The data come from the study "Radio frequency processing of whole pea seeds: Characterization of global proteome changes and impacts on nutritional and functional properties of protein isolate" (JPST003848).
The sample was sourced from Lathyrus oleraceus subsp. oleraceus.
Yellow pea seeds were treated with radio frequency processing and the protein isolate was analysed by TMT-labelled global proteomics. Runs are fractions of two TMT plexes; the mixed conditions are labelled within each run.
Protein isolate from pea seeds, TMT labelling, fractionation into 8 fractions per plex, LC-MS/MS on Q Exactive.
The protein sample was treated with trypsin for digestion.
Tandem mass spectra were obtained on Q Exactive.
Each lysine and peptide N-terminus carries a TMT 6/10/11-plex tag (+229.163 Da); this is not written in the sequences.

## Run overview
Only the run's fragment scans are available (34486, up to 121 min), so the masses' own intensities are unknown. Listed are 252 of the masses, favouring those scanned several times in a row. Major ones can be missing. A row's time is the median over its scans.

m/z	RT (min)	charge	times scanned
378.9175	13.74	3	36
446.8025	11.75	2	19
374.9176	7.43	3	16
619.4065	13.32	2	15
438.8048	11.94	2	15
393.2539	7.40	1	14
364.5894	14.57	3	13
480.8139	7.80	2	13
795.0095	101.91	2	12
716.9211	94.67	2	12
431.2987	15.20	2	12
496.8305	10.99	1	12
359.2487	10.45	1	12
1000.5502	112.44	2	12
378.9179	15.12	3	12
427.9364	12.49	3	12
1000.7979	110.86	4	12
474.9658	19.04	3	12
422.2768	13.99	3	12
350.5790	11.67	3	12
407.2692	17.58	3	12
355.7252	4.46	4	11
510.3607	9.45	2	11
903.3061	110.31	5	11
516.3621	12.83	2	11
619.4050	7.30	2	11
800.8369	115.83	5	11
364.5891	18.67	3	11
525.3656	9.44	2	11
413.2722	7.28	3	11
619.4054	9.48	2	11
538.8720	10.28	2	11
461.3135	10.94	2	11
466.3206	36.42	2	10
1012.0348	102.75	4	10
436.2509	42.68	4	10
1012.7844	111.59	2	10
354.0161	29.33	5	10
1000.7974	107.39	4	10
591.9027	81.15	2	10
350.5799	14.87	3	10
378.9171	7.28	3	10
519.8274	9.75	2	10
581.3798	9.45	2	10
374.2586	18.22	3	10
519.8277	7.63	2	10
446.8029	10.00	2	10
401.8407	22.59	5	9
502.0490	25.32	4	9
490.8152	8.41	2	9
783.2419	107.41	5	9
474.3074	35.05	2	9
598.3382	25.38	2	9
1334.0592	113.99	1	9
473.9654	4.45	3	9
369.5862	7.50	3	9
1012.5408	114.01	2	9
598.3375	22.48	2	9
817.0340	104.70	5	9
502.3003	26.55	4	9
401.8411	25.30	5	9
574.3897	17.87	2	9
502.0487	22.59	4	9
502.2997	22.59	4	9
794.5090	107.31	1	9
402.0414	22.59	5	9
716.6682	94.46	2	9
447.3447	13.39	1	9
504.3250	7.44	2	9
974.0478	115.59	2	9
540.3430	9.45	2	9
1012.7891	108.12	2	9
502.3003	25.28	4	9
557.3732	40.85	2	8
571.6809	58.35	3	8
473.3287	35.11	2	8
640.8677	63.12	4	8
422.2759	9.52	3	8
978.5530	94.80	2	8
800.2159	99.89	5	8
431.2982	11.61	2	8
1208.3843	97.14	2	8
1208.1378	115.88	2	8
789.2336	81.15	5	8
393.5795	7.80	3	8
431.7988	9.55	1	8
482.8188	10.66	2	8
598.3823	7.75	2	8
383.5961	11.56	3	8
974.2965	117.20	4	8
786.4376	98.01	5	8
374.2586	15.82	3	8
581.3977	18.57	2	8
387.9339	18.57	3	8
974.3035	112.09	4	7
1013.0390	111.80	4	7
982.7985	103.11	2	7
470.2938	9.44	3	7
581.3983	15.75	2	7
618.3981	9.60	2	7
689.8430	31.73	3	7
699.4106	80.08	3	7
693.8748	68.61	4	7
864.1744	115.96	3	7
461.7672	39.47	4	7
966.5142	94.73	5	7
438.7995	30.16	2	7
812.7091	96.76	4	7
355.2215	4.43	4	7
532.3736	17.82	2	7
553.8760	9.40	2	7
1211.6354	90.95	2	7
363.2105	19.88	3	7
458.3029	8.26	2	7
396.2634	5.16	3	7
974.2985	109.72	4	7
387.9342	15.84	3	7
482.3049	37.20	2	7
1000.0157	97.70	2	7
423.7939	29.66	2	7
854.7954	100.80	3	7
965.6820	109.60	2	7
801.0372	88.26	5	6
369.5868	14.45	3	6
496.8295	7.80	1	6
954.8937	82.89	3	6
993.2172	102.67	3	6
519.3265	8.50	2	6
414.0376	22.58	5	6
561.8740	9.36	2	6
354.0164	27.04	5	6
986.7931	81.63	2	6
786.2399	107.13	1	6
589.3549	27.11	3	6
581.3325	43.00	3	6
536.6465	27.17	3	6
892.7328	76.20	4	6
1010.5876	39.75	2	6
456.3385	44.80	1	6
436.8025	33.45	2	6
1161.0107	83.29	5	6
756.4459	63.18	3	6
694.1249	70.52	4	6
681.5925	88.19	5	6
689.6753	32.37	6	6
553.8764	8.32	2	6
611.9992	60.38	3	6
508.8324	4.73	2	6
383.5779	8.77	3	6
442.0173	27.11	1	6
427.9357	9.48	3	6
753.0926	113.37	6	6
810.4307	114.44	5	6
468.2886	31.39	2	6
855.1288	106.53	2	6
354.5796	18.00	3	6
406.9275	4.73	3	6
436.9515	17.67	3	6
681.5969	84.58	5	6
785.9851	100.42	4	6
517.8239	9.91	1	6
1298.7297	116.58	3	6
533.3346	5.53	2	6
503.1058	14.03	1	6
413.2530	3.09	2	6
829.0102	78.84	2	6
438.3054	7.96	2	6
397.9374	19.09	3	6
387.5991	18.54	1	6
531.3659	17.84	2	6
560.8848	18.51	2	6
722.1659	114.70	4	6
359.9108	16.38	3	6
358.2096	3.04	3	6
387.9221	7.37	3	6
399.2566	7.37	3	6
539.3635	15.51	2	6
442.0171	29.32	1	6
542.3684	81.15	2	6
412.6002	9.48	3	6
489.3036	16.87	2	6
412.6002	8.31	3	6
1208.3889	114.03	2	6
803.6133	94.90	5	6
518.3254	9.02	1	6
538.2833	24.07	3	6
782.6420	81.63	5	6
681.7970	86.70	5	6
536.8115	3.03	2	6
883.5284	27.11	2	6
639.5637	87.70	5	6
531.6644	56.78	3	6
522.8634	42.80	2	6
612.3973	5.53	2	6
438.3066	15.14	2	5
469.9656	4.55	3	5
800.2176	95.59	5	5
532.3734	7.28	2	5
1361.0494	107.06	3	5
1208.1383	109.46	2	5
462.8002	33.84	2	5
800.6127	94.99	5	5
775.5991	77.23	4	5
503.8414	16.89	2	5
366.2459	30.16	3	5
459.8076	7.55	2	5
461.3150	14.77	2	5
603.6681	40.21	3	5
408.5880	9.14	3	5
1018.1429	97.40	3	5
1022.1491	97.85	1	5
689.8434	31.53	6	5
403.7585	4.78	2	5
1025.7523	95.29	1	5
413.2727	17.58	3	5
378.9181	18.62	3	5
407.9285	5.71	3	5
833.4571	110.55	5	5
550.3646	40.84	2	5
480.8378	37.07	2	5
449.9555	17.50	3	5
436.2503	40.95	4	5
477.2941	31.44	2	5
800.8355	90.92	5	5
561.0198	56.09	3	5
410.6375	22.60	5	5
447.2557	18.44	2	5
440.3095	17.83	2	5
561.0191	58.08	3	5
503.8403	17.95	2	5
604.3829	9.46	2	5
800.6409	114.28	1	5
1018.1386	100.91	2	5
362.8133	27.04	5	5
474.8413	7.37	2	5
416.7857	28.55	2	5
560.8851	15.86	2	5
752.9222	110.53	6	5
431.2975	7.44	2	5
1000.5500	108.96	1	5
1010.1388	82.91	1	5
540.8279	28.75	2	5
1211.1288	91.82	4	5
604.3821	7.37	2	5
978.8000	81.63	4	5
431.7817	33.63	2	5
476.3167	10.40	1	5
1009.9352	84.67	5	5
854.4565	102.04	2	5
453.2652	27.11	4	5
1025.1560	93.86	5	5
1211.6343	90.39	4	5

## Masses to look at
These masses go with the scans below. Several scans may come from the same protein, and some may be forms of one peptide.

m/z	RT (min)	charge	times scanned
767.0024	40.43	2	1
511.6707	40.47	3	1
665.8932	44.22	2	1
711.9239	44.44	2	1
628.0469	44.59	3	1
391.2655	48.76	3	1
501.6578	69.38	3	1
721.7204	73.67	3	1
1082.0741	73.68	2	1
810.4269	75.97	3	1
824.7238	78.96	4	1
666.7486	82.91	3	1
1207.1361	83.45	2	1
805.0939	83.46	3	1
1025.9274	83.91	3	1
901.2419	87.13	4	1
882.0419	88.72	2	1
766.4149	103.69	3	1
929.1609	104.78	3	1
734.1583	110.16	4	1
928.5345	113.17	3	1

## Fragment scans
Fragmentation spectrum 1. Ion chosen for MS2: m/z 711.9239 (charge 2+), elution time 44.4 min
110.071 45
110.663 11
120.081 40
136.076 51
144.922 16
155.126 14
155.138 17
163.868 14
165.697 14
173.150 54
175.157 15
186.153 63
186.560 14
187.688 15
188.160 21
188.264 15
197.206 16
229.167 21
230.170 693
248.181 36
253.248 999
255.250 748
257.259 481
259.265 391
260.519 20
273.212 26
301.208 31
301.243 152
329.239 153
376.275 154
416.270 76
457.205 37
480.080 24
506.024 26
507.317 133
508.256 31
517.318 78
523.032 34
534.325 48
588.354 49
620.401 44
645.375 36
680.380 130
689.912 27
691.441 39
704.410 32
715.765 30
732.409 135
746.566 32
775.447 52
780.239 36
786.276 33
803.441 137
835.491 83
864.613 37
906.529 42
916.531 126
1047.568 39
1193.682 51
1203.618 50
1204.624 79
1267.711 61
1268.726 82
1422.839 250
Fragment matches: y1+ +K = 376.275; y2+ +M = 507.317; y3+ +I = 620.401; y4+ +A = 691.441; y6+ +GS = 835.491; y7+ +A = 906.529; b1+ +V = 329.239; b2+ +S = 416.270; b3+ +T = 517.318; b4+ +A = 588.354; b5+ +G = 645.375; b6+ +S = 732.409; b7+ +A = 803.441; b8+ +I = 916.531; b9+ +M = 1047.568; a1+ = 301.243; a6+ = 704.410; a7+ = 775.447; parent+ = 1422.839; cleaved tag = 230.170
Proposed sequence: VSTAGSAIMK - 99%
Source protein: RRM domain-containing protein (KIW84_043583, A0A9D4XFN8)

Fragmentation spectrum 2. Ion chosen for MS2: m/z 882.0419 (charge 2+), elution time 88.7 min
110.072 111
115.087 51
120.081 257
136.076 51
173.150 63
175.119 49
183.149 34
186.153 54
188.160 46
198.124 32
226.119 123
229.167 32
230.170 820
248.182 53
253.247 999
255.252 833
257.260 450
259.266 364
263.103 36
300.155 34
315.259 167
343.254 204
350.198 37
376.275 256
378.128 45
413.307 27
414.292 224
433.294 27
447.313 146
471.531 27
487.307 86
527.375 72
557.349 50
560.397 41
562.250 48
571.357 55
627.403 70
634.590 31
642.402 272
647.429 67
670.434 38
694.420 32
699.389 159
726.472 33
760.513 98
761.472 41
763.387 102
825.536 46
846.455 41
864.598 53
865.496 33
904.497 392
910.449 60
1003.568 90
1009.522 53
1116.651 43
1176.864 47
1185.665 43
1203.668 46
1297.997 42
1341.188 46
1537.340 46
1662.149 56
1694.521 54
Fragment matches: y1+ +K = 376.275; y2+ +A = 447.313; y3+ +I = 560.397; y4+ +S = 647.429; y5+ +L = 760.513; b1+ +I = 343.254; b2+ +A = 414.292; b3+ +L = 527.375; b4+ +D = 642.402; b6+ +FD = 904.497; b7+ +V = 1003.568; b8+ +L = 1116.651; b9-H2O+ = 1185.665; a1+ = 315.259; internal ALD = 300.155; internal DFD = 378.128; F immonium = 120.081; cleaved tag = 230.170
Proposed sequence: IALDFDVLSIAK - 99%
Source protein: Phospholipase A-2-activating protein (KIW84_074342, A0A9D4ZXX3)

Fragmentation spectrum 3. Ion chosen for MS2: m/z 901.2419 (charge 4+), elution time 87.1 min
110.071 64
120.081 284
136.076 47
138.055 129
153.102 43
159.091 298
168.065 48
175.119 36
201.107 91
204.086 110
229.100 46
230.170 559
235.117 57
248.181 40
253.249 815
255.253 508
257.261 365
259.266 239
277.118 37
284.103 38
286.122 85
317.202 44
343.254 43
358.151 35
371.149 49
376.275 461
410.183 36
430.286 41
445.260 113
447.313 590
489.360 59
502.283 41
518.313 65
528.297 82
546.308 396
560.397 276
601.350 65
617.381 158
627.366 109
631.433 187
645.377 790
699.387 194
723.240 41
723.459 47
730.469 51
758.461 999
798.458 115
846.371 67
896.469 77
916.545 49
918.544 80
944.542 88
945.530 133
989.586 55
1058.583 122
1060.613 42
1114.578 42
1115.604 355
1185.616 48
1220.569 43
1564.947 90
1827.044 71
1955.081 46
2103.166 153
Fragment matches: y1+ +K = 376.275; y2+ +A = 447.313; y3+ +I = 560.397; y4+ +A = 631.433; y7+ +GTE = 918.544; y8+ +A = 989.586; y9+ +A = 1060.613; y11+ +KF = 1564.947; y13+ +FD = 1827.044; y15+ +FE = 2103.166; b1+ +S = 317.202; b2+ +Q = 445.260; b3+ +T = 546.308; b4+ +V = 645.377; b5+ +I = 758.461; b6+ +W = 944.542; b7+ +N = 1058.583; b8+ +G = 1115.604; y2-NH3+ = 430.286; b3-H2O+ = 528.297; b4-H2O+ = 627.366; a3+ = 518.313; a4+ = 617.381; a5+ = 730.469; a6+ = 916.545; internal PM-CO = 201.107; internal PM = 229.100; internal FE = 277.118; internal GPM = 286.122; internal WNG = 358.151; F immonium = 120.081; W immonium = 159.091; cleaved tag = 230.170
Proposed sequence: SQTVIWNGPMGVFEFDKFAAGTEAIAK - 99%
Source protein: Phosphoglycerate kinase (KIW84_010284, A0A9D5BBA5)

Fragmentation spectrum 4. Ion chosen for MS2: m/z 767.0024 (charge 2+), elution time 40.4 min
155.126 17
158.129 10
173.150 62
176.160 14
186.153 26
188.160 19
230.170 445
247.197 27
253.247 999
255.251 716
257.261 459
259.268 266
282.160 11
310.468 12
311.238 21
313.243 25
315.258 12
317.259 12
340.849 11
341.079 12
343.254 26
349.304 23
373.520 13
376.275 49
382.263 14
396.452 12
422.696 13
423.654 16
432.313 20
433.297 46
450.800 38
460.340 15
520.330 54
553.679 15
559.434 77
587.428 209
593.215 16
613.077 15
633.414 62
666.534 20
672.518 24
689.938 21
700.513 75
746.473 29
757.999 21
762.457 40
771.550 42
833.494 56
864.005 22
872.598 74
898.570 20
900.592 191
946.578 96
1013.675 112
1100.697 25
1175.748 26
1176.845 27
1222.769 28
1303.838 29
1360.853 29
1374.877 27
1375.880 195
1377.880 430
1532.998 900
Fragment matches: y1+ +K = 376.275; y2+ +G = 433.297; y3+ +S = 520.330; y4+ +I = 633.414; y5+ +E = 762.457; y6+ +A = 833.494; y7+ +L = 946.578; b1+ +K = 587.428; b2+ +L = 700.513; b3+ +A = 771.550; b4+ +E = 900.592; b4++ = 450.800; b5+ +I = 1013.675; a1+ = 559.434; a2+ = 672.518; a4+ = 872.598; parent-H2O++ = 757.999; parent+ = 1532.998; cleaved tag = 230.170
Proposed sequence: KLAEISGK - 99%
Source protein: Phosphoglycerate kinase (KIW84_010284, A0A9D5BBA5)

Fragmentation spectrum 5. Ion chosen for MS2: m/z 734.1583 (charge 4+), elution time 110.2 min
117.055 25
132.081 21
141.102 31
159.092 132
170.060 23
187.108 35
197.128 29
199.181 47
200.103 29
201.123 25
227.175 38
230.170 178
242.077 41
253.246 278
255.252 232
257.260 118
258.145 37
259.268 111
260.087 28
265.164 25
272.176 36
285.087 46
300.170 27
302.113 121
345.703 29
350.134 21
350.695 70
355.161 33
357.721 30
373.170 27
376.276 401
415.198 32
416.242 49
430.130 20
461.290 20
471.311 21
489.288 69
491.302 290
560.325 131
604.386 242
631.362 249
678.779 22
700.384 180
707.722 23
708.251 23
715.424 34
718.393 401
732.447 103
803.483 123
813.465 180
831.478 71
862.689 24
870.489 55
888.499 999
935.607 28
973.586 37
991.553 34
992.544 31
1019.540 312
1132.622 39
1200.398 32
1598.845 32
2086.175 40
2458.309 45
Fragment matches: y1+ +K = 376.276; y2+ +D = 491.302; y3+ +L = 604.386; y4+ +Q = 732.447; y5+ +A = 803.483; y7+ +GL = 973.586; b3+ +TSA = 489.288; b4+ +A = 560.325; b5+ +A = 631.362; b6+ +S = 718.393; b7+ +L = 831.478; b8+ +G = 888.499; b9+ +M = 1019.540; b10+ +I = 1132.622; y4-NH3+ = 715.424; y4-H2O++ = 357.721; b6-H2O+ = 700.384; b7-H2O+ = 813.465; b8-H2O+ = 870.489; a3+ = 461.290; internal IL-CO = 199.181; internal AQ = 200.103; internal SL = 201.123; internal IL = 227.175; internal DSG-H2O = 242.077; internal SLG = 258.145; internal DSG = 260.087; internal LW-CO = 272.176; internal LW = 300.170; internal WD = 302.113; internal DSGL = 373.170; internal LWD = 415.198; W immonium = 159.092; cleaved tag = 230.170
Proposed sequence: TSAAASLGMILLWDVDSGLAQLDK - 99%
Source protein: 26S proteasome non-ATPase regulatory subunit 2 homolog (KIW84_073756, A0A9D4VQC8)

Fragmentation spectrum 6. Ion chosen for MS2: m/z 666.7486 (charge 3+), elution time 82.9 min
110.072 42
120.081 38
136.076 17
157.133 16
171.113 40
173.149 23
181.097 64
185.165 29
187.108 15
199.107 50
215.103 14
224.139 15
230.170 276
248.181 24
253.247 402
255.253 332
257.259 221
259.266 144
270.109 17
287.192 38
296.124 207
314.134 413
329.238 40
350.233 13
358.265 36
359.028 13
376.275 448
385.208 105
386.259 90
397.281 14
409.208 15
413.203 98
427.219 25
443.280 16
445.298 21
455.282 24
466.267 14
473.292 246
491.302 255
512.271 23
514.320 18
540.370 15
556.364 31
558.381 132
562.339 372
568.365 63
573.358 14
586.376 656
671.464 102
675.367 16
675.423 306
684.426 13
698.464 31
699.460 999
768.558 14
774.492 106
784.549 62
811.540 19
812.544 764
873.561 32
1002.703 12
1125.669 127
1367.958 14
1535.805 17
Fragment matches: y1+ +K = 376.275; y2+ +D = 491.302; y3+ +A = 562.339; y4+ +I = 675.423; y5+ +V = 774.492; y6+ +V = 873.561; b1+ +G = 287.192; b2+ +V = 386.259; b3+ +S = 473.292; b4+ +L = 586.376; b5+ +L = 699.460; b6+ +L = 812.544; b9+ +PTD = 1125.669; b3-H2O+ = 455.282; b4-H2O+ = 568.365; a2+ = 358.265; a3+ = 445.298; a4+ = 558.381; a5+ = 671.464; a6+ = 784.549; internal PT-CO = 171.113; internal PT-H2O = 181.097; internal VS = 187.108; internal PT = 199.107; internal DV = 215.103; internal PTD-H2O = 296.124; internal PTD = 314.134; internal PTDV = 413.203; internal LPTD = 427.219; internal PTDVV = 512.271; cleaved tag = 230.170
Proposed sequence: GVSLLLPTDVVIADK - 99%
Source protein: Phosphoglycerate kinase (KIW84_010284, A0A9D5BBA5)

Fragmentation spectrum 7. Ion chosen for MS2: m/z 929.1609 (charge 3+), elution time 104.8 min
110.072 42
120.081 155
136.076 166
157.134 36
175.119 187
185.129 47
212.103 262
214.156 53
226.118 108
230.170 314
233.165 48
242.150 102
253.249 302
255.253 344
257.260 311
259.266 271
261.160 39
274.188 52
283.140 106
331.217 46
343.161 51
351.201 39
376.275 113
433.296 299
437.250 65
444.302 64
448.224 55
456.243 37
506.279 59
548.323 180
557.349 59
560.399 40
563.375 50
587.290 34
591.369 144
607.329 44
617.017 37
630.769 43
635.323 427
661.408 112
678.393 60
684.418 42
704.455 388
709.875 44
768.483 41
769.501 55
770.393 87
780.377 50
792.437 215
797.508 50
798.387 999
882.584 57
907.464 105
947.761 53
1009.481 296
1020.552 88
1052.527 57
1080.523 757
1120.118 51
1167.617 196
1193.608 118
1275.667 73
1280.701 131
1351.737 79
Fragment matches: y1+ +R = 175.119; y2+ +V = 274.188; y3+ +Y = 437.250; y5+ +LQ = 678.393; y6+ +N = 792.437; y7+ +D = 907.464; y8+ +L = 1020.552; y9+ +F = 1167.617; y10+ +L = 1280.701; y11+ +A = 1351.737; b2+ +FE = 506.279; b3+ +E = 635.323; b4+ +Y = 798.387; b6+ +PN = 1009.481; b7+ +A = 1080.523; b8+ +L = 1193.608; b4-H2O+ = 780.377; a3+ = 607.329; a4+ = 770.393; a7+ = 1052.527; internal AL-CO = 157.134; internal AL = 185.129; internal PN = 212.103; internal LQ-CO = 214.156; internal LF-CO = 233.165; internal LQ = 242.150; internal LF = 261.160; internal PNA = 283.140; internal LDN = 343.161; internal LDNL = 456.243; F immonium = 120.081; Y immonium = 136.076; cleaved tag = 230.170
Proposed sequence: FEEYPNALQIALFLDNLQYVR - 99%
Source protein: 26S proteasome non-ATPase regulatory subunit 2 homolog (KIW84_073756, A0A9D4VQC8)

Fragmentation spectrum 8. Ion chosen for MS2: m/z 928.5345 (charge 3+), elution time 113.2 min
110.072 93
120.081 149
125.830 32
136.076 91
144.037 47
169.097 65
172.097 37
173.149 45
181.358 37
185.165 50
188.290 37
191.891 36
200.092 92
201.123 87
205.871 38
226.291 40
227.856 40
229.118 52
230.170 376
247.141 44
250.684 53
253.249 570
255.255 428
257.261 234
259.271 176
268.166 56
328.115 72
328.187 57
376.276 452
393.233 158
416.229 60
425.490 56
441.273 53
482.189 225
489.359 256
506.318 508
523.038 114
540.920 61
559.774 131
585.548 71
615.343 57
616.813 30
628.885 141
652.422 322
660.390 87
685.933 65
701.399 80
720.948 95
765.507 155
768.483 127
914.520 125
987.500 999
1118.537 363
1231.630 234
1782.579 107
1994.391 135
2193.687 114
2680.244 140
Fragment matches: y1+ +K = 376.276; y2+ +L = 489.359; y3+ +Y = 652.422; y4+ +I = 765.507; b1+ +Y = 393.233; b2+ +L = 506.318; b4+ +PG = 660.390; b7+ +PDD = 987.500; b8+ +M = 1118.537; b9+ +L = 1231.630; internal LD-CO = 201.123; internal LD = 229.118; internal LPG = 268.166; internal PDD = 328.115; internal VLD = 328.187; internal LVLD = 441.273; internal PGPDD = 482.189; Y immonium = 136.076; cleaved tag = 230.170
Proposed sequence: YLPGPDDMLVLDIAYLIYLK - 99%
Source protein: 26S proteasome non-ATPase regulatory subunit 2 homolog (KIW84_073756, A0A9D4VQC8)

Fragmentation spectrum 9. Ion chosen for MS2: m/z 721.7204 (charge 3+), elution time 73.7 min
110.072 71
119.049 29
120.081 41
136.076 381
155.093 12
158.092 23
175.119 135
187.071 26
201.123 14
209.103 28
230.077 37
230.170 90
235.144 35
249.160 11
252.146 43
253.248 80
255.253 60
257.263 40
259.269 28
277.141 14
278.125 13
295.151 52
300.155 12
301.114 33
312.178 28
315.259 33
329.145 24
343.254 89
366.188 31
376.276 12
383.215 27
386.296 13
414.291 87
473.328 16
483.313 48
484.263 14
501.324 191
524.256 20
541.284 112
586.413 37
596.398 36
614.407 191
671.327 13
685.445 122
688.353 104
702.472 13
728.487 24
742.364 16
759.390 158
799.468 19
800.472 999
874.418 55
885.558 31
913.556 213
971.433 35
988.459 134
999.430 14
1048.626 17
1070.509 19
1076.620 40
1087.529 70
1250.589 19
Fragment matches: y1+ +R = 175.119; y2+ +H = 312.178; y3+ +A = 383.215; y4+ +T = 484.263; y5+ +G = 541.284; y6+ +F = 688.353; y7+ +A = 759.390; y8+ +D = 874.418; y9+ +N = 988.459; y10+ +V = 1087.529; y11+ +Y = 1250.589; b1+ +L = 343.254; b2+ +A = 414.291; b3+ +S = 501.324; b4+ +L = 614.407; b5+ +A = 685.445; b6+ +D = 800.472; b7+ +L = 913.556; b8+ +Y = 1076.620; y1-NH3+ = 158.092; y2-NH3+ = 295.151; y3-NH3+ = 366.188; y5-NH3+ = 524.256; y6-NH3+ = 671.327; y7-NH3+ = 742.364; y9-NH3+ = 971.433; y10-NH3+ = 1070.509; b3-H2O+ = 483.313; b4-H2O+ = 596.398; a1+ = 315.259; a2+ = 386.296; a3+ = 473.328; a4+ = 586.413; a7+ = 885.558; a8+ = 1048.626; internal AD = 187.071; internal SL = 201.123; internal AH = 209.103; internal ND = 230.077; internal LAD = 300.155; internal NDA = 301.114; internal VND = 329.145; H immonium = 110.072; F immonium = 120.081; Y immonium = 136.076; cleaved tag = 230.170
Proposed sequence: LASLADLYVNDAFGTAHR - 99%
Source protein: Phosphoglycerate kinase (KIW84_010284, A0A9D5BBA5)

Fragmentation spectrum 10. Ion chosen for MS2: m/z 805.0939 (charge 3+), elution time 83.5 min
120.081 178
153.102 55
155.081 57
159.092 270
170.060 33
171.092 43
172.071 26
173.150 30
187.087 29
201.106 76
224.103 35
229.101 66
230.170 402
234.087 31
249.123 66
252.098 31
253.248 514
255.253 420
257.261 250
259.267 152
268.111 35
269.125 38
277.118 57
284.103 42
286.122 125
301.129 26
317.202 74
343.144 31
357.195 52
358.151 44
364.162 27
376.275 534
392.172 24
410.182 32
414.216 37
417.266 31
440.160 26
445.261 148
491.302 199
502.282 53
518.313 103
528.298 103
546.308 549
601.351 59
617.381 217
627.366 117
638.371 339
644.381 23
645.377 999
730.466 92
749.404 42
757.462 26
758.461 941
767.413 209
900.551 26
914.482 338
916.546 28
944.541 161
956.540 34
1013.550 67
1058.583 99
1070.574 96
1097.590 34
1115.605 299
Compared with scan 3, this peptide measures about 1188.68 Da lighter. The peaks in common include scan 3's b2+, b3+, b4+, b5+, b6+, b7+, b8+ and y1+. Shifted by that mass: scan 3's y13+ to 638.371 (y3+ here), y15+ to 914.482 (y5+ here).
Fragment matches: y1+ +K = 376.275; y2+ +D = 491.302; y3+ +F = 638.371; y4+ +E = 767.413; y5+ +F = 914.482; y6+ +V = 1013.550; y7+ +G = 1070.574; b1+ +S = 317.202; b2+ +Q = 445.261; b3+ +T = 546.308; b4+ +V = 645.377; b5+ +I = 758.461; b6+ +W = 944.541; b7+ +N = 1058.583; b8+ +G = 1115.605; y4-H2O+ = 749.404; b3-H2O+ = 528.298; b4-H2O+ = 627.366; b8-H2O+ = 1097.590; a2+ = 417.266; a3+ = 518.313; a4+ = 617.381; a5+ = 730.466; a6+ = 916.546; internal GP = 155.081; internal NG = 172.071; internal PM-CO = 201.106; internal PM = 229.101; internal FE-CO = 249.123; internal NGP = 269.125; internal FE = 277.118; internal GPM = 286.122; internal WN = 301.129; internal GPMG = 343.144; internal WNG = 358.151; internal IWN = 414.216; F immonium = 120.081; W immonium = 159.092; cleaved tag = 230.170
Proposed sequence: SQTVIWNGPMGVFEFDK - 99%
Source protein: Phosphoglycerate kinase (KIW84_010284, A0A9D5BBA5)

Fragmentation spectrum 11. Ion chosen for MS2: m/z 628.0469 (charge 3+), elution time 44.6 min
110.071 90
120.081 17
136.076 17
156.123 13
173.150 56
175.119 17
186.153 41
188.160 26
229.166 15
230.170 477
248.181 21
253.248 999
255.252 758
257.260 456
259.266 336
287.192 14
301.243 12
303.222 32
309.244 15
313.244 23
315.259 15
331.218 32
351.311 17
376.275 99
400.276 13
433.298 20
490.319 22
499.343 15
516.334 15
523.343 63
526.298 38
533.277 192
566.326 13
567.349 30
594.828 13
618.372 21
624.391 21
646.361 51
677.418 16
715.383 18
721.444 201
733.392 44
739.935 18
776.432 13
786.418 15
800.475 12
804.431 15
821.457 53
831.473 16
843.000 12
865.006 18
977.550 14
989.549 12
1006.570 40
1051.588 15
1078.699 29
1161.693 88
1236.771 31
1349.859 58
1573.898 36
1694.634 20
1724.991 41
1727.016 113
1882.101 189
Fragment matches: y1+ +K = 376.275; y2+ +F = 523.343; y3+ +T = 624.391; y4+ +P = 721.444; y5+ +K = 1078.699; y7+ +SA = 1236.771; y8+ +I = 1349.859; b1+ +T = 331.218; b3+ +SD = 533.277; b4+ +I = 646.361; b5+ +S = 733.392; b6+ +A = 804.431; b7+ +K = 1161.693; b5-H2O+ = 715.383; b6-H2O+ = 786.418; a1+ = 303.222; a6+ = 776.432; F immonium = 120.081; cleaved tag = 230.170
Proposed sequence: TSDISAKPTFK - 99%
Source protein: Phospholipase A-2-activating protein (KIW84_074342, A0A9D4ZXX3)

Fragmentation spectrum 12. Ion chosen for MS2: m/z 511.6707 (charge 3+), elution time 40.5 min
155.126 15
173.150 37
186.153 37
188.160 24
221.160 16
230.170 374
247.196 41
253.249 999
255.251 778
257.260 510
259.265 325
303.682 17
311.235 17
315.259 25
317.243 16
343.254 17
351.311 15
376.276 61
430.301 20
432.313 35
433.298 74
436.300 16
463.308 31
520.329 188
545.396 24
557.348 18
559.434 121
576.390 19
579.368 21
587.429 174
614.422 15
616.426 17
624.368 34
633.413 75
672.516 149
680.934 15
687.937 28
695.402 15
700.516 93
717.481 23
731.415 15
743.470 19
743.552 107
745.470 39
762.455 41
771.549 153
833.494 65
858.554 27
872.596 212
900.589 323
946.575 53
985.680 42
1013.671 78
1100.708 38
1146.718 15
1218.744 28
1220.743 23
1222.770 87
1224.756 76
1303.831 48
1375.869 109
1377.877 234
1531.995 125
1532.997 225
Same neutral mass as scan 4, in a different charge state and at about the same time. Recurring here: scan 4's b5+, y1+, y2+, y3+, y4+, y5+, y6+ and y7+.
Fragment matches: y1+ +K = 376.276; y2+ +G = 433.298; y3+ +S = 520.329; y4+ +I = 633.413; y5+ +E = 762.455; y6+ +A = 833.494; y7+ +L = 946.575; b1+ +K = 587.429; b2+ +L = 700.516; b3+ +A = 771.549; b4+ +E = 900.589; b5+ +I = 1013.671; b6+ +S = 1100.708; b7++ +G = 579.368; a1+ = 559.434; a2+ = 672.516; a3+ = 743.552; a4+ = 872.596; a5+ = 985.680; parent+ = 1532.997; cleaved tag = 230.170
Proposed sequence: KLAEISGK - 99%
Source protein: Phosphoglycerate kinase (KIW84_010284, A0A9D5BBA5)

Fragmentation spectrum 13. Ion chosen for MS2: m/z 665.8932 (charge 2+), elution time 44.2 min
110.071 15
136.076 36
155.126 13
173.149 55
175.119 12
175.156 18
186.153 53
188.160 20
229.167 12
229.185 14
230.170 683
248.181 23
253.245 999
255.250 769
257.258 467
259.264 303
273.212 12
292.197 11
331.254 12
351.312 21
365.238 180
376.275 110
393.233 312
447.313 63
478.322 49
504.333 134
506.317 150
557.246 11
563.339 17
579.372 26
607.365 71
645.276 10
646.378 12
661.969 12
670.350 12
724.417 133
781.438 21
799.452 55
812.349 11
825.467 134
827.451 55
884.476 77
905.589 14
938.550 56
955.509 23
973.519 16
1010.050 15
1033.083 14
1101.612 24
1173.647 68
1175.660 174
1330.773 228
Fragment matches: y1+ +K = 376.275; y2+ +A = 447.313; y3+ +G = 504.333; y5+ +GY = 724.417; y6+ +T = 825.467; y7+ +L = 938.550; b1+ +Y = 393.233; b2+ +L = 506.317; b3+ +T = 607.365; b5+ +GY = 827.451; b6+ +G = 884.476; b7+ +A = 955.509; b4-H2O+ = 646.378; a1+ = 365.238; a2+ = 478.322; a3+ = 579.372; a5+ = 799.452; parent+ = 1330.773; Y immonium = 136.076; cleaved tag = 230.170
Proposed sequence: YLTGYGAK - 99%
Source protein: Phosphoglycerate kinase (KIW84_010284, A0A9D5BBA5)

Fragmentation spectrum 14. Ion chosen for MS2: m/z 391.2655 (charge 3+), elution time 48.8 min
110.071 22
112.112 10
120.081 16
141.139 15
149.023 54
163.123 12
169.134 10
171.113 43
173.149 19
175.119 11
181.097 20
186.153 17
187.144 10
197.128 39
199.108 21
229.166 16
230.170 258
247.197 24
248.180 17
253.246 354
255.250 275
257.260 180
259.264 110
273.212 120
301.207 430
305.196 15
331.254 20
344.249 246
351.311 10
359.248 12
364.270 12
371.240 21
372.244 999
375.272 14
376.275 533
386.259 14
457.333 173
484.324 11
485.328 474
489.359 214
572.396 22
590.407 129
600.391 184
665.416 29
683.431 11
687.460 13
Fragment matches: y1+ +K = 376.275; y2+ +I = 489.359; y3+ +T = 590.407; y4+ +P = 687.460; b1+ +A = 301.207; b2+ +A = 372.244; b3+ +I = 485.328; b5+ +PT = 683.431; y1-NH3+ = 359.248; y3-H2O+ = 572.396; b5-H2O+ = 665.416; a1+ = 273.212; a2+ = 344.249; a3+ = 457.333; internal PT-CO = 171.113; internal PT-H2O = 181.097; internal PT = 199.108; cleaved tag = 230.170
Proposed sequence: AAIPTIK - 99%
Source protein: Phosphoglycerate kinase (KIW84_010284, A0A9D5BBA5)

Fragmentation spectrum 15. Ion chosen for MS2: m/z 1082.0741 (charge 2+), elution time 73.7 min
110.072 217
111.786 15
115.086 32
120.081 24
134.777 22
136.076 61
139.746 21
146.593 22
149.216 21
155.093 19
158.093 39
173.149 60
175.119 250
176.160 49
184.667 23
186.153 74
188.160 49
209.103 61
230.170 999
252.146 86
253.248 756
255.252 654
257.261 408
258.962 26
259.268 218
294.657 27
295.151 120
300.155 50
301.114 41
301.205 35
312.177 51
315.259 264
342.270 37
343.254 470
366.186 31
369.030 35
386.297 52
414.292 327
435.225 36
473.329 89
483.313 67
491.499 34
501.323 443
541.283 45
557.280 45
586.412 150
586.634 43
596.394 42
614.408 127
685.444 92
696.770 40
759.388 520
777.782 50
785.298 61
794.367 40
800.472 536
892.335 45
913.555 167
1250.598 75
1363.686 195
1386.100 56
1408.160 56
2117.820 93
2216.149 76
The same neutral mass as scan 9, at another charge and at about the same time. The peaks in common include that scan's b5+, b6+, b7+, y1+, y2+, y5+, y7+ and y11+.
Fragment matches: y1+ +R = 175.119; y2+ +H = 312.177; y5+ +GTA = 541.283; y7+ +AF = 759.388; y11+ = 1250.598; y12+ +L = 1363.686; b1+ +L = 343.254; b2+ +A = 414.292; b3+ +S = 501.323; b4+ +L = 614.408; b5+ +A = 685.444; b6+ +D = 800.472; b7+ +L = 913.555; y1-NH3+ = 158.093; y2-NH3+ = 295.151; y3-NH3+ = 366.186; b3-H2O+ = 483.313; b4-H2O+ = 596.394; a1+ = 315.259; a2+ = 386.297; a3+ = 473.329; a4+ = 586.412; internal AH = 209.103; internal LAD = 300.155; internal NDA = 301.114; H immonium = 110.072; F immonium = 120.081; Y immonium = 136.076; cleaved tag = 230.170
Proposed sequence: LASLADLYVNDAFGTAHR - 99%
Source protein: Phosphoglycerate kinase (KIW84_010284, A0A9D5BBA5)

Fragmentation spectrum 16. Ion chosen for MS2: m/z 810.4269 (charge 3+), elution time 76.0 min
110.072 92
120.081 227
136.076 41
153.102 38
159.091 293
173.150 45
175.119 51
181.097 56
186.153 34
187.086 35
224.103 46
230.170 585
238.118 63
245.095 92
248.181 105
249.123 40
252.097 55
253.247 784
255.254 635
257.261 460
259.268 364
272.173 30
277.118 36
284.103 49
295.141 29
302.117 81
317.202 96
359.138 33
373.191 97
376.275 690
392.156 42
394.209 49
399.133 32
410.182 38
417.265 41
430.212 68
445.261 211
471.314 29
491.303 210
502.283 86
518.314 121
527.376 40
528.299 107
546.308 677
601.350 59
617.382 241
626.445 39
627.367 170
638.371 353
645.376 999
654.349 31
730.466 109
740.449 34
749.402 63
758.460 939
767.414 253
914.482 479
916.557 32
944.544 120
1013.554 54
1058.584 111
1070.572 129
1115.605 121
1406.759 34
Against scan 10, the neutral mass is about 16.00 Da heavier. Recurring here: scan 10's b8+, y1+, y2+, y3+, y4+, y5+, y6+ and y7+.
Fragment matches: y1+ +K = 376.275; y2+ +D = 491.303; y3+ +F = 638.371; y4+ +E = 767.414; y5+ +F = 914.482; y6+ +V = 1013.554; y7+ +G = 1070.572; b1+ +S = 317.202; b2+ +Q = 445.261; b3+ +T = 546.308; b4+ +V = 645.376; b5+ +I = 758.460; b6+ +W = 944.544; b7+ +N = 1058.584; b8+ +G = 1115.605; y4-H2O+ = 749.402; b3-H2O+ = 528.299; b4-H2O+ = 627.367; b5-H2O+ = 740.449; a2+ = 417.265; a3+ = 518.314; a4+ = 617.382; a5+ = 730.466; internal PM[Oxidation] = 245.095; internal FE-CO = 249.123; internal FE = 277.118; internal GPM[Oxidation] = 302.117; internal GPM[Oxidation]G = 359.138; F immonium = 120.081; W immonium = 159.091; cleaved tag = 230.170
Proposed sequence: SQTVIWNGPM[Oxidation]GVFEFDK - 99%
Source protein: Phosphoglycerate kinase (KIW84_010284, A0A9D5BBA5)

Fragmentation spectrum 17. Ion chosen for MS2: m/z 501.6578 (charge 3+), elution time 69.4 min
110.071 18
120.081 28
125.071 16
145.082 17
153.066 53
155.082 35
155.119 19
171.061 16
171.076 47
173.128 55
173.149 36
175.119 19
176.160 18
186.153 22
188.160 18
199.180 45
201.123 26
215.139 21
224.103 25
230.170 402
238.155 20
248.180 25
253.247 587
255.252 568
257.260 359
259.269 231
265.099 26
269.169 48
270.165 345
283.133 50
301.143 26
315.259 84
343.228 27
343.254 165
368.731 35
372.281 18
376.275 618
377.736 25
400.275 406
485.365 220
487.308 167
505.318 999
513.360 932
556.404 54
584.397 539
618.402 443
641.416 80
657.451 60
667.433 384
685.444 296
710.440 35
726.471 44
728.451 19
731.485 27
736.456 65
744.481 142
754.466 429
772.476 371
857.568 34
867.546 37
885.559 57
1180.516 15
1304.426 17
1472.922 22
Fragment matches: y1+ +K = 376.275; y2+ +E = 505.318; y3+ +I = 618.402; y4+ +L = 731.485; b1+ +L = 343.254; b2+ +G = 400.275; b3+ +L = 513.360; b4+ +A = 584.397; b5+ +T = 685.444; b6+ +S = 772.476; b7+ +L = 885.559; y2-H2O+ = 487.308; b5-H2O+ = 667.433; b6-H2O+ = 754.466; b7-H2O+ = 867.546; a1+ = 315.259; a2+ = 372.281; a3+ = 485.365; a4+ = 556.404; a5+ = 657.451; a6+ = 744.481; a7+ = 857.568; internal SL-CO = 173.128; internal SL = 201.123; cleaved tag = 230.170
Proposed sequence: LGLATSLIEK - 99%
Source protein: Phosphoglycerate kinase (KIW84_010284, A0A9D5BBA5)

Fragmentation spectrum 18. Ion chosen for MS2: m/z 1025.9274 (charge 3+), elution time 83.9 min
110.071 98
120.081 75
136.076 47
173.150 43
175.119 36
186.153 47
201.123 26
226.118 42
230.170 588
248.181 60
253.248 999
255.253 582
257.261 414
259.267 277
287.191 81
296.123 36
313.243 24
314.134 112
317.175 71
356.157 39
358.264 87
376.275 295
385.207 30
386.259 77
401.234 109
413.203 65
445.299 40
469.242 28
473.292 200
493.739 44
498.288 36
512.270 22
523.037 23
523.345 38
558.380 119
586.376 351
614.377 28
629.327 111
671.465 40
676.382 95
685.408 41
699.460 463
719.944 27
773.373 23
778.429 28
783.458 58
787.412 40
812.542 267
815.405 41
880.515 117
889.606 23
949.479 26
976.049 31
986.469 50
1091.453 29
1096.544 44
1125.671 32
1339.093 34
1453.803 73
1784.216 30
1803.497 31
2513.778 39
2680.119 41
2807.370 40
Relative to scan 6, this peptide measures about 1077.54 Da heavier. Recurring here: that scan's b1+, b2+, b3+, b4+, b5+, b6+, b9+ and y1+.
Fragment matches: y1+ +K = 376.275; y4+ +AND = 676.382; y7+ +SAD = 949.479; y8+ +F = 1096.544; y9+ +K = 1453.803; y14++ = 976.049; b1+ +G = 287.191; b2+ +V = 386.259; b3+ +S = 473.292; b4+ +L = 586.376; b5+ +L = 699.460; b6+ +L = 812.542; b9+ +PTD = 1125.671; a2+ = 358.264; a3+ = 445.299; a4+ = 558.380; a5+ = 671.465; internal PTD-H2O = 296.123; internal PTD = 314.134; internal PTDV = 413.203; internal PTDVV = 512.270; F immonium = 120.081; cleaved tag = 230.170
Proposed sequence: GVSLLLPTDVVIADKFSADANDK - 99%
Source protein: Phosphoglycerate kinase (KIW84_010284, A0A9D5BBA5)

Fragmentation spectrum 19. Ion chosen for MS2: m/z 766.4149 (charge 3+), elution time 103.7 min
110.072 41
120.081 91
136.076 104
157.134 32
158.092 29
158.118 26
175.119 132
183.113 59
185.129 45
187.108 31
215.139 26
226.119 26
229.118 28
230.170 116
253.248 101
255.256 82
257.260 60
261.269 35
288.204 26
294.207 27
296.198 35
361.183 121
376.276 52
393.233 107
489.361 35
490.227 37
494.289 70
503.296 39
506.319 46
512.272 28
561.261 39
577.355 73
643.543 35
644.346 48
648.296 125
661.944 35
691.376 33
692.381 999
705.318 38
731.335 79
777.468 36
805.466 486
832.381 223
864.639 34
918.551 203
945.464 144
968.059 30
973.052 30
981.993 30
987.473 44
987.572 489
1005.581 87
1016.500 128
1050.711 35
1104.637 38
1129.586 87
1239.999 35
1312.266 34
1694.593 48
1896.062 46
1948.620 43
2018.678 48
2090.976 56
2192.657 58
Fragment matches: y1+ +R = 175.119; y3+ +GE = 361.183; y4+ +E = 490.227; y5+ +A = 561.261; y6+ +S = 648.296; b1+ +Y = 393.233; b2+ +L = 506.319; b3+ +A = 577.355; b4+ +D = 692.381; b5+ +I = 805.466; b6+ +L = 918.551; b7+ +S = 1005.581; y1-NH3+ = 158.092; y7-CH4SO+ = 731.335; y8-CH4SO+ = 832.381; y9-CH4SO+ = 945.464; y10-CH4SO+ = 1016.500; y11-CH4SO+ = 1129.586; b7-H2O+ = 987.572; a5+ = 777.468; internal LA-CO = 157.134; internal LA = 185.129; internal SV = 187.108; internal LT = 215.139; internal DI = 229.118; Y immonium = 136.076; cleaved tag = 230.170
Proposed sequence: YLADILSVLALTM[Oxidation]SAEGER - 99%
Source protein: 26S proteasome non-ATPase regulatory subunit 2 homolog (KIW84_073756, A0A9D4VQC8)

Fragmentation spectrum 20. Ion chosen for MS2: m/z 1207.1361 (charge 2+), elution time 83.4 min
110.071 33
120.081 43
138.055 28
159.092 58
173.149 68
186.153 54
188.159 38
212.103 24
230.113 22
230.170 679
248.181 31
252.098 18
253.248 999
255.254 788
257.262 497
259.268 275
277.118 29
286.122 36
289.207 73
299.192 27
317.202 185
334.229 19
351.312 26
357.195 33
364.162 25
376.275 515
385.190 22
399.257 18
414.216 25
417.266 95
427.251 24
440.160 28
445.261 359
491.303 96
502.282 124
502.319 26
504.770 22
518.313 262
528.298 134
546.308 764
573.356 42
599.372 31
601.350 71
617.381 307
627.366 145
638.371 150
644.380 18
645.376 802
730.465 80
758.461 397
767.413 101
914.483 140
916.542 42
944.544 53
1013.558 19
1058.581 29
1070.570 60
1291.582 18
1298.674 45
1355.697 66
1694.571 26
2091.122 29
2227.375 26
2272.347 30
Same neutral mass as scan 10, in a different charge state and at about the same time. Shared peaks include scan 10's b7+, y1+, y2+, y3+, y4+, y5+, y6+ and y7+.
Fragment matches: y1+ +K = 376.275; y2+ +D = 491.303; y3+ +F = 638.371; y4+ +E = 767.413; y5+ +F = 914.483; y6+ +V = 1013.558; y7+ +G = 1070.570; y9+ +PM = 1298.674; y10+ +G = 1355.697; b1+ +S = 317.202; b2+ +Q = 445.261; b3+ +T = 546.308; b4+ +V = 645.376; b5+ +I = 758.461; b6+ +W = 944.544; b7+ +N = 1058.581; b2-H2O+ = 427.251; b3-H2O+ = 528.298; b4-H2O+ = 627.366; a1+ = 289.207; a2+ = 417.266; a3+ = 518.313; a4+ = 617.381; a5+ = 730.465; a6+ = 916.542; internal QT-H2O = 212.103; internal QT = 230.113; internal FE = 277.118; internal GPM = 286.122; internal PMGV = 385.190; internal IWN = 414.216; F immonium = 120.081; W immonium = 159.092; cleaved tag = 230.170
Proposed sequence: SQTVIWNGPMGVFEFDK - 99%
Source protein: Phosphoglycerate kinase (KIW84_010284, A0A9D5BBA5)

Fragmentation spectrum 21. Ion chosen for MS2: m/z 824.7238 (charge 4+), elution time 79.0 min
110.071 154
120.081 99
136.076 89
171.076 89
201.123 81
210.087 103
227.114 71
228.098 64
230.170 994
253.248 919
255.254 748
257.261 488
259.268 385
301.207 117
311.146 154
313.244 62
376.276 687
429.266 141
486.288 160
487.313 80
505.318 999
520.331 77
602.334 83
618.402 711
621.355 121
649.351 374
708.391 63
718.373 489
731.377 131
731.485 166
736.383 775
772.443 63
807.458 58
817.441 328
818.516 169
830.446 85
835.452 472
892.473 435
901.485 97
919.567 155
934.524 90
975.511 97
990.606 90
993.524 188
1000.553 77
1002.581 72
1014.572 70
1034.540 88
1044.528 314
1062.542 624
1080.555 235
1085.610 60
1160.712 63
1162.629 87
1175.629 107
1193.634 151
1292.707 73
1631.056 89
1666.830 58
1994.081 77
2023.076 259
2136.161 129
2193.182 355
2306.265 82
Compared with scan 17, the neutral mass is about 1792.91 Da heavier. The peaks in common include scan 17's y1+, y2+, y3+ and y4+. Shifted by that mass: that scan's b1+ to 2136.161 (b16+ here), b2+ to 2193.182 (b17+ here), b3+ to 2306.265 (b18+ here).
Fragment matches: y1+ +K = 376.276; y2+ +E = 505.318; y3+ +I = 618.402; y4+ +L = 731.485; y5+ +S = 818.516; y6+ +T = 919.567; y7+ +A = 990.606; y9+ +GL = 1160.712; y11+ +KL = 1631.056; y14++ +EED = 1002.581; b1+ +A = 301.207; b2+ +Q = 429.266; b3+ +G = 486.288; b4+ +Y = 649.351; b5+ +S = 736.383; b6+ +V = 835.452; b7+ +G = 892.473; b8+ +T = 993.524; b9+ +S = 1080.555; b10+ +L = 1193.634; b11+ +V = 1292.707; b15+ = 2023.076; b16+ +L = 2136.161; b17+ +G = 2193.182; b18+ +L = 2306.265; y2-H2O+ = 487.313; b5-H2O+ = 718.373; b6-H2O+ = 817.441; b8-H2O+ = 975.511; b9-H2O+ = 1062.542; b10-H2O+ = 1175.629; a4+ = 621.355; a5+ = 708.391; a6+ = 807.458; internal SL = 201.123; internal EDK = 602.334; internal EEDK = 731.377; Y immonium = 136.076; cleaved tag = 230.170
Proposed sequence: AQGYSVGTSLVEEDKLGLATSLIEK - 99%
Source protein: Phosphoglycerate kinase (KIW84_010284, A0A9D5BBA5)

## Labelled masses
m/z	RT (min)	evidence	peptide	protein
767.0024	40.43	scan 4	KLAEISGK	Phosphoglycerate kinase (A0A9D5BBA5)
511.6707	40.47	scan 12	KLAEISGK	Phosphoglycerate kinase (A0A9D5BBA5)
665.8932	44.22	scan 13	YLTGYGAK	Phosphoglycerate kinase (A0A9D5BBA5)
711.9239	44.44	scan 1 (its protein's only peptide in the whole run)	VSTAGSAIMK	RRM domain-containing protein (A0A9D4XFN8) (rests on one peptide)
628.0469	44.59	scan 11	TSDISAKPTFK	Phospholipase A-2-activating protein (A0A9D4ZXX3)
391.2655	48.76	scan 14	AAIPTIK	Phosphoglycerate kinase (A0A9D5BBA5)
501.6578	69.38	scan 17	LGLATSLIEK	Phosphoglycerate kinase (A0A9D5BBA5)
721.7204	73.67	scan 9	LASLADLYVNDAFGTAHR	Phosphoglycerate kinase (A0A9D5BBA5)
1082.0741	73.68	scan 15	LASLADLYVNDAFGTAHR	Phosphoglycerate kinase (A0A9D5BBA5)
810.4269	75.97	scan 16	SQTVIWNGPM[Oxidation]GVFEFDK	Phosphoglycerate kinase (A0A9D5BBA5)
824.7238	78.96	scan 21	AQGYSVGTSLVEEDKLGLATSLIEK	Phosphoglycerate kinase (A0A9D5BBA5)
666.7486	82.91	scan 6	GVSLLLPTDVVIADK	Phosphoglycerate kinase (A0A9D5BBA5)
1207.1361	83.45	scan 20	SQTVIWNGPMGVFEFDK	Phosphoglycerate kinase (A0A9D5BBA5)
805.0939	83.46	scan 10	SQTVIWNGPMGVFEFDK	Phosphoglycerate kinase (A0A9D5BBA5)
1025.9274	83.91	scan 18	GVSLLLPTDVVIADKFSADANDK	Phosphoglycerate kinase (A0A9D5BBA5)
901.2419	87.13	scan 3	SQTVIWNGPMGVFEFDKFAAGTEAIAK	Phosphoglycerate kinase (A0A9D5BBA5)
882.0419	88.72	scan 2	IALDFDVLSIAK	Phospholipase A-2-activating protein (A0A9D4ZXX3)
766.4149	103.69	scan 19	YLADILSVLALTM[Oxidation]SAEGER	26S proteasome non-ATPase regulatory subunit 2 homolog (A0A9D4VQC8)
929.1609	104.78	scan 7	FEEYPNALQIALFLDNLQYVR	26S proteasome non-ATPase regulatory subunit 2 homolog (A0A9D4VQC8)
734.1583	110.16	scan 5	TSAAASLGMILLWDVDSGLAQLDK	26S proteasome non-ATPase regulatory subunit 2 homolog (A0A9D4VQC8)
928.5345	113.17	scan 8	YLPGPDDMLVLDIAYLIYLK	26S proteasome non-ATPase regulatory subunit 2 homolog (A0A9D4VQC8)

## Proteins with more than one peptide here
- Scans 2 and 11: 2 peptides of Phospholipase A-2-activating protein (KIW84_074342, A0A9D4ZXX3). These scans cover residues 470-480 and 720-731 of its 755 residues.
- Scans 3, 4, 6, 9, 10, 12, 13, 14, 15, 16, 17, 18, 20 and 21: 10 peptides of Phosphoglycerate kinase (KIW84_010284, A0A9D5BBA5). These scans cover residues 138-152, 232-249, 327-351, 356-378 and 409-443 of its 495 residues.
- Scans 5, 7, 8 and 19: 4 peptides of 26S proteasome non-ATPase regulatory subunit 2 homolog (KIW84_073756, A0A9D4VQC8). These scans cover residues 109-127, 228-268 and 408-431 of its 886 residues.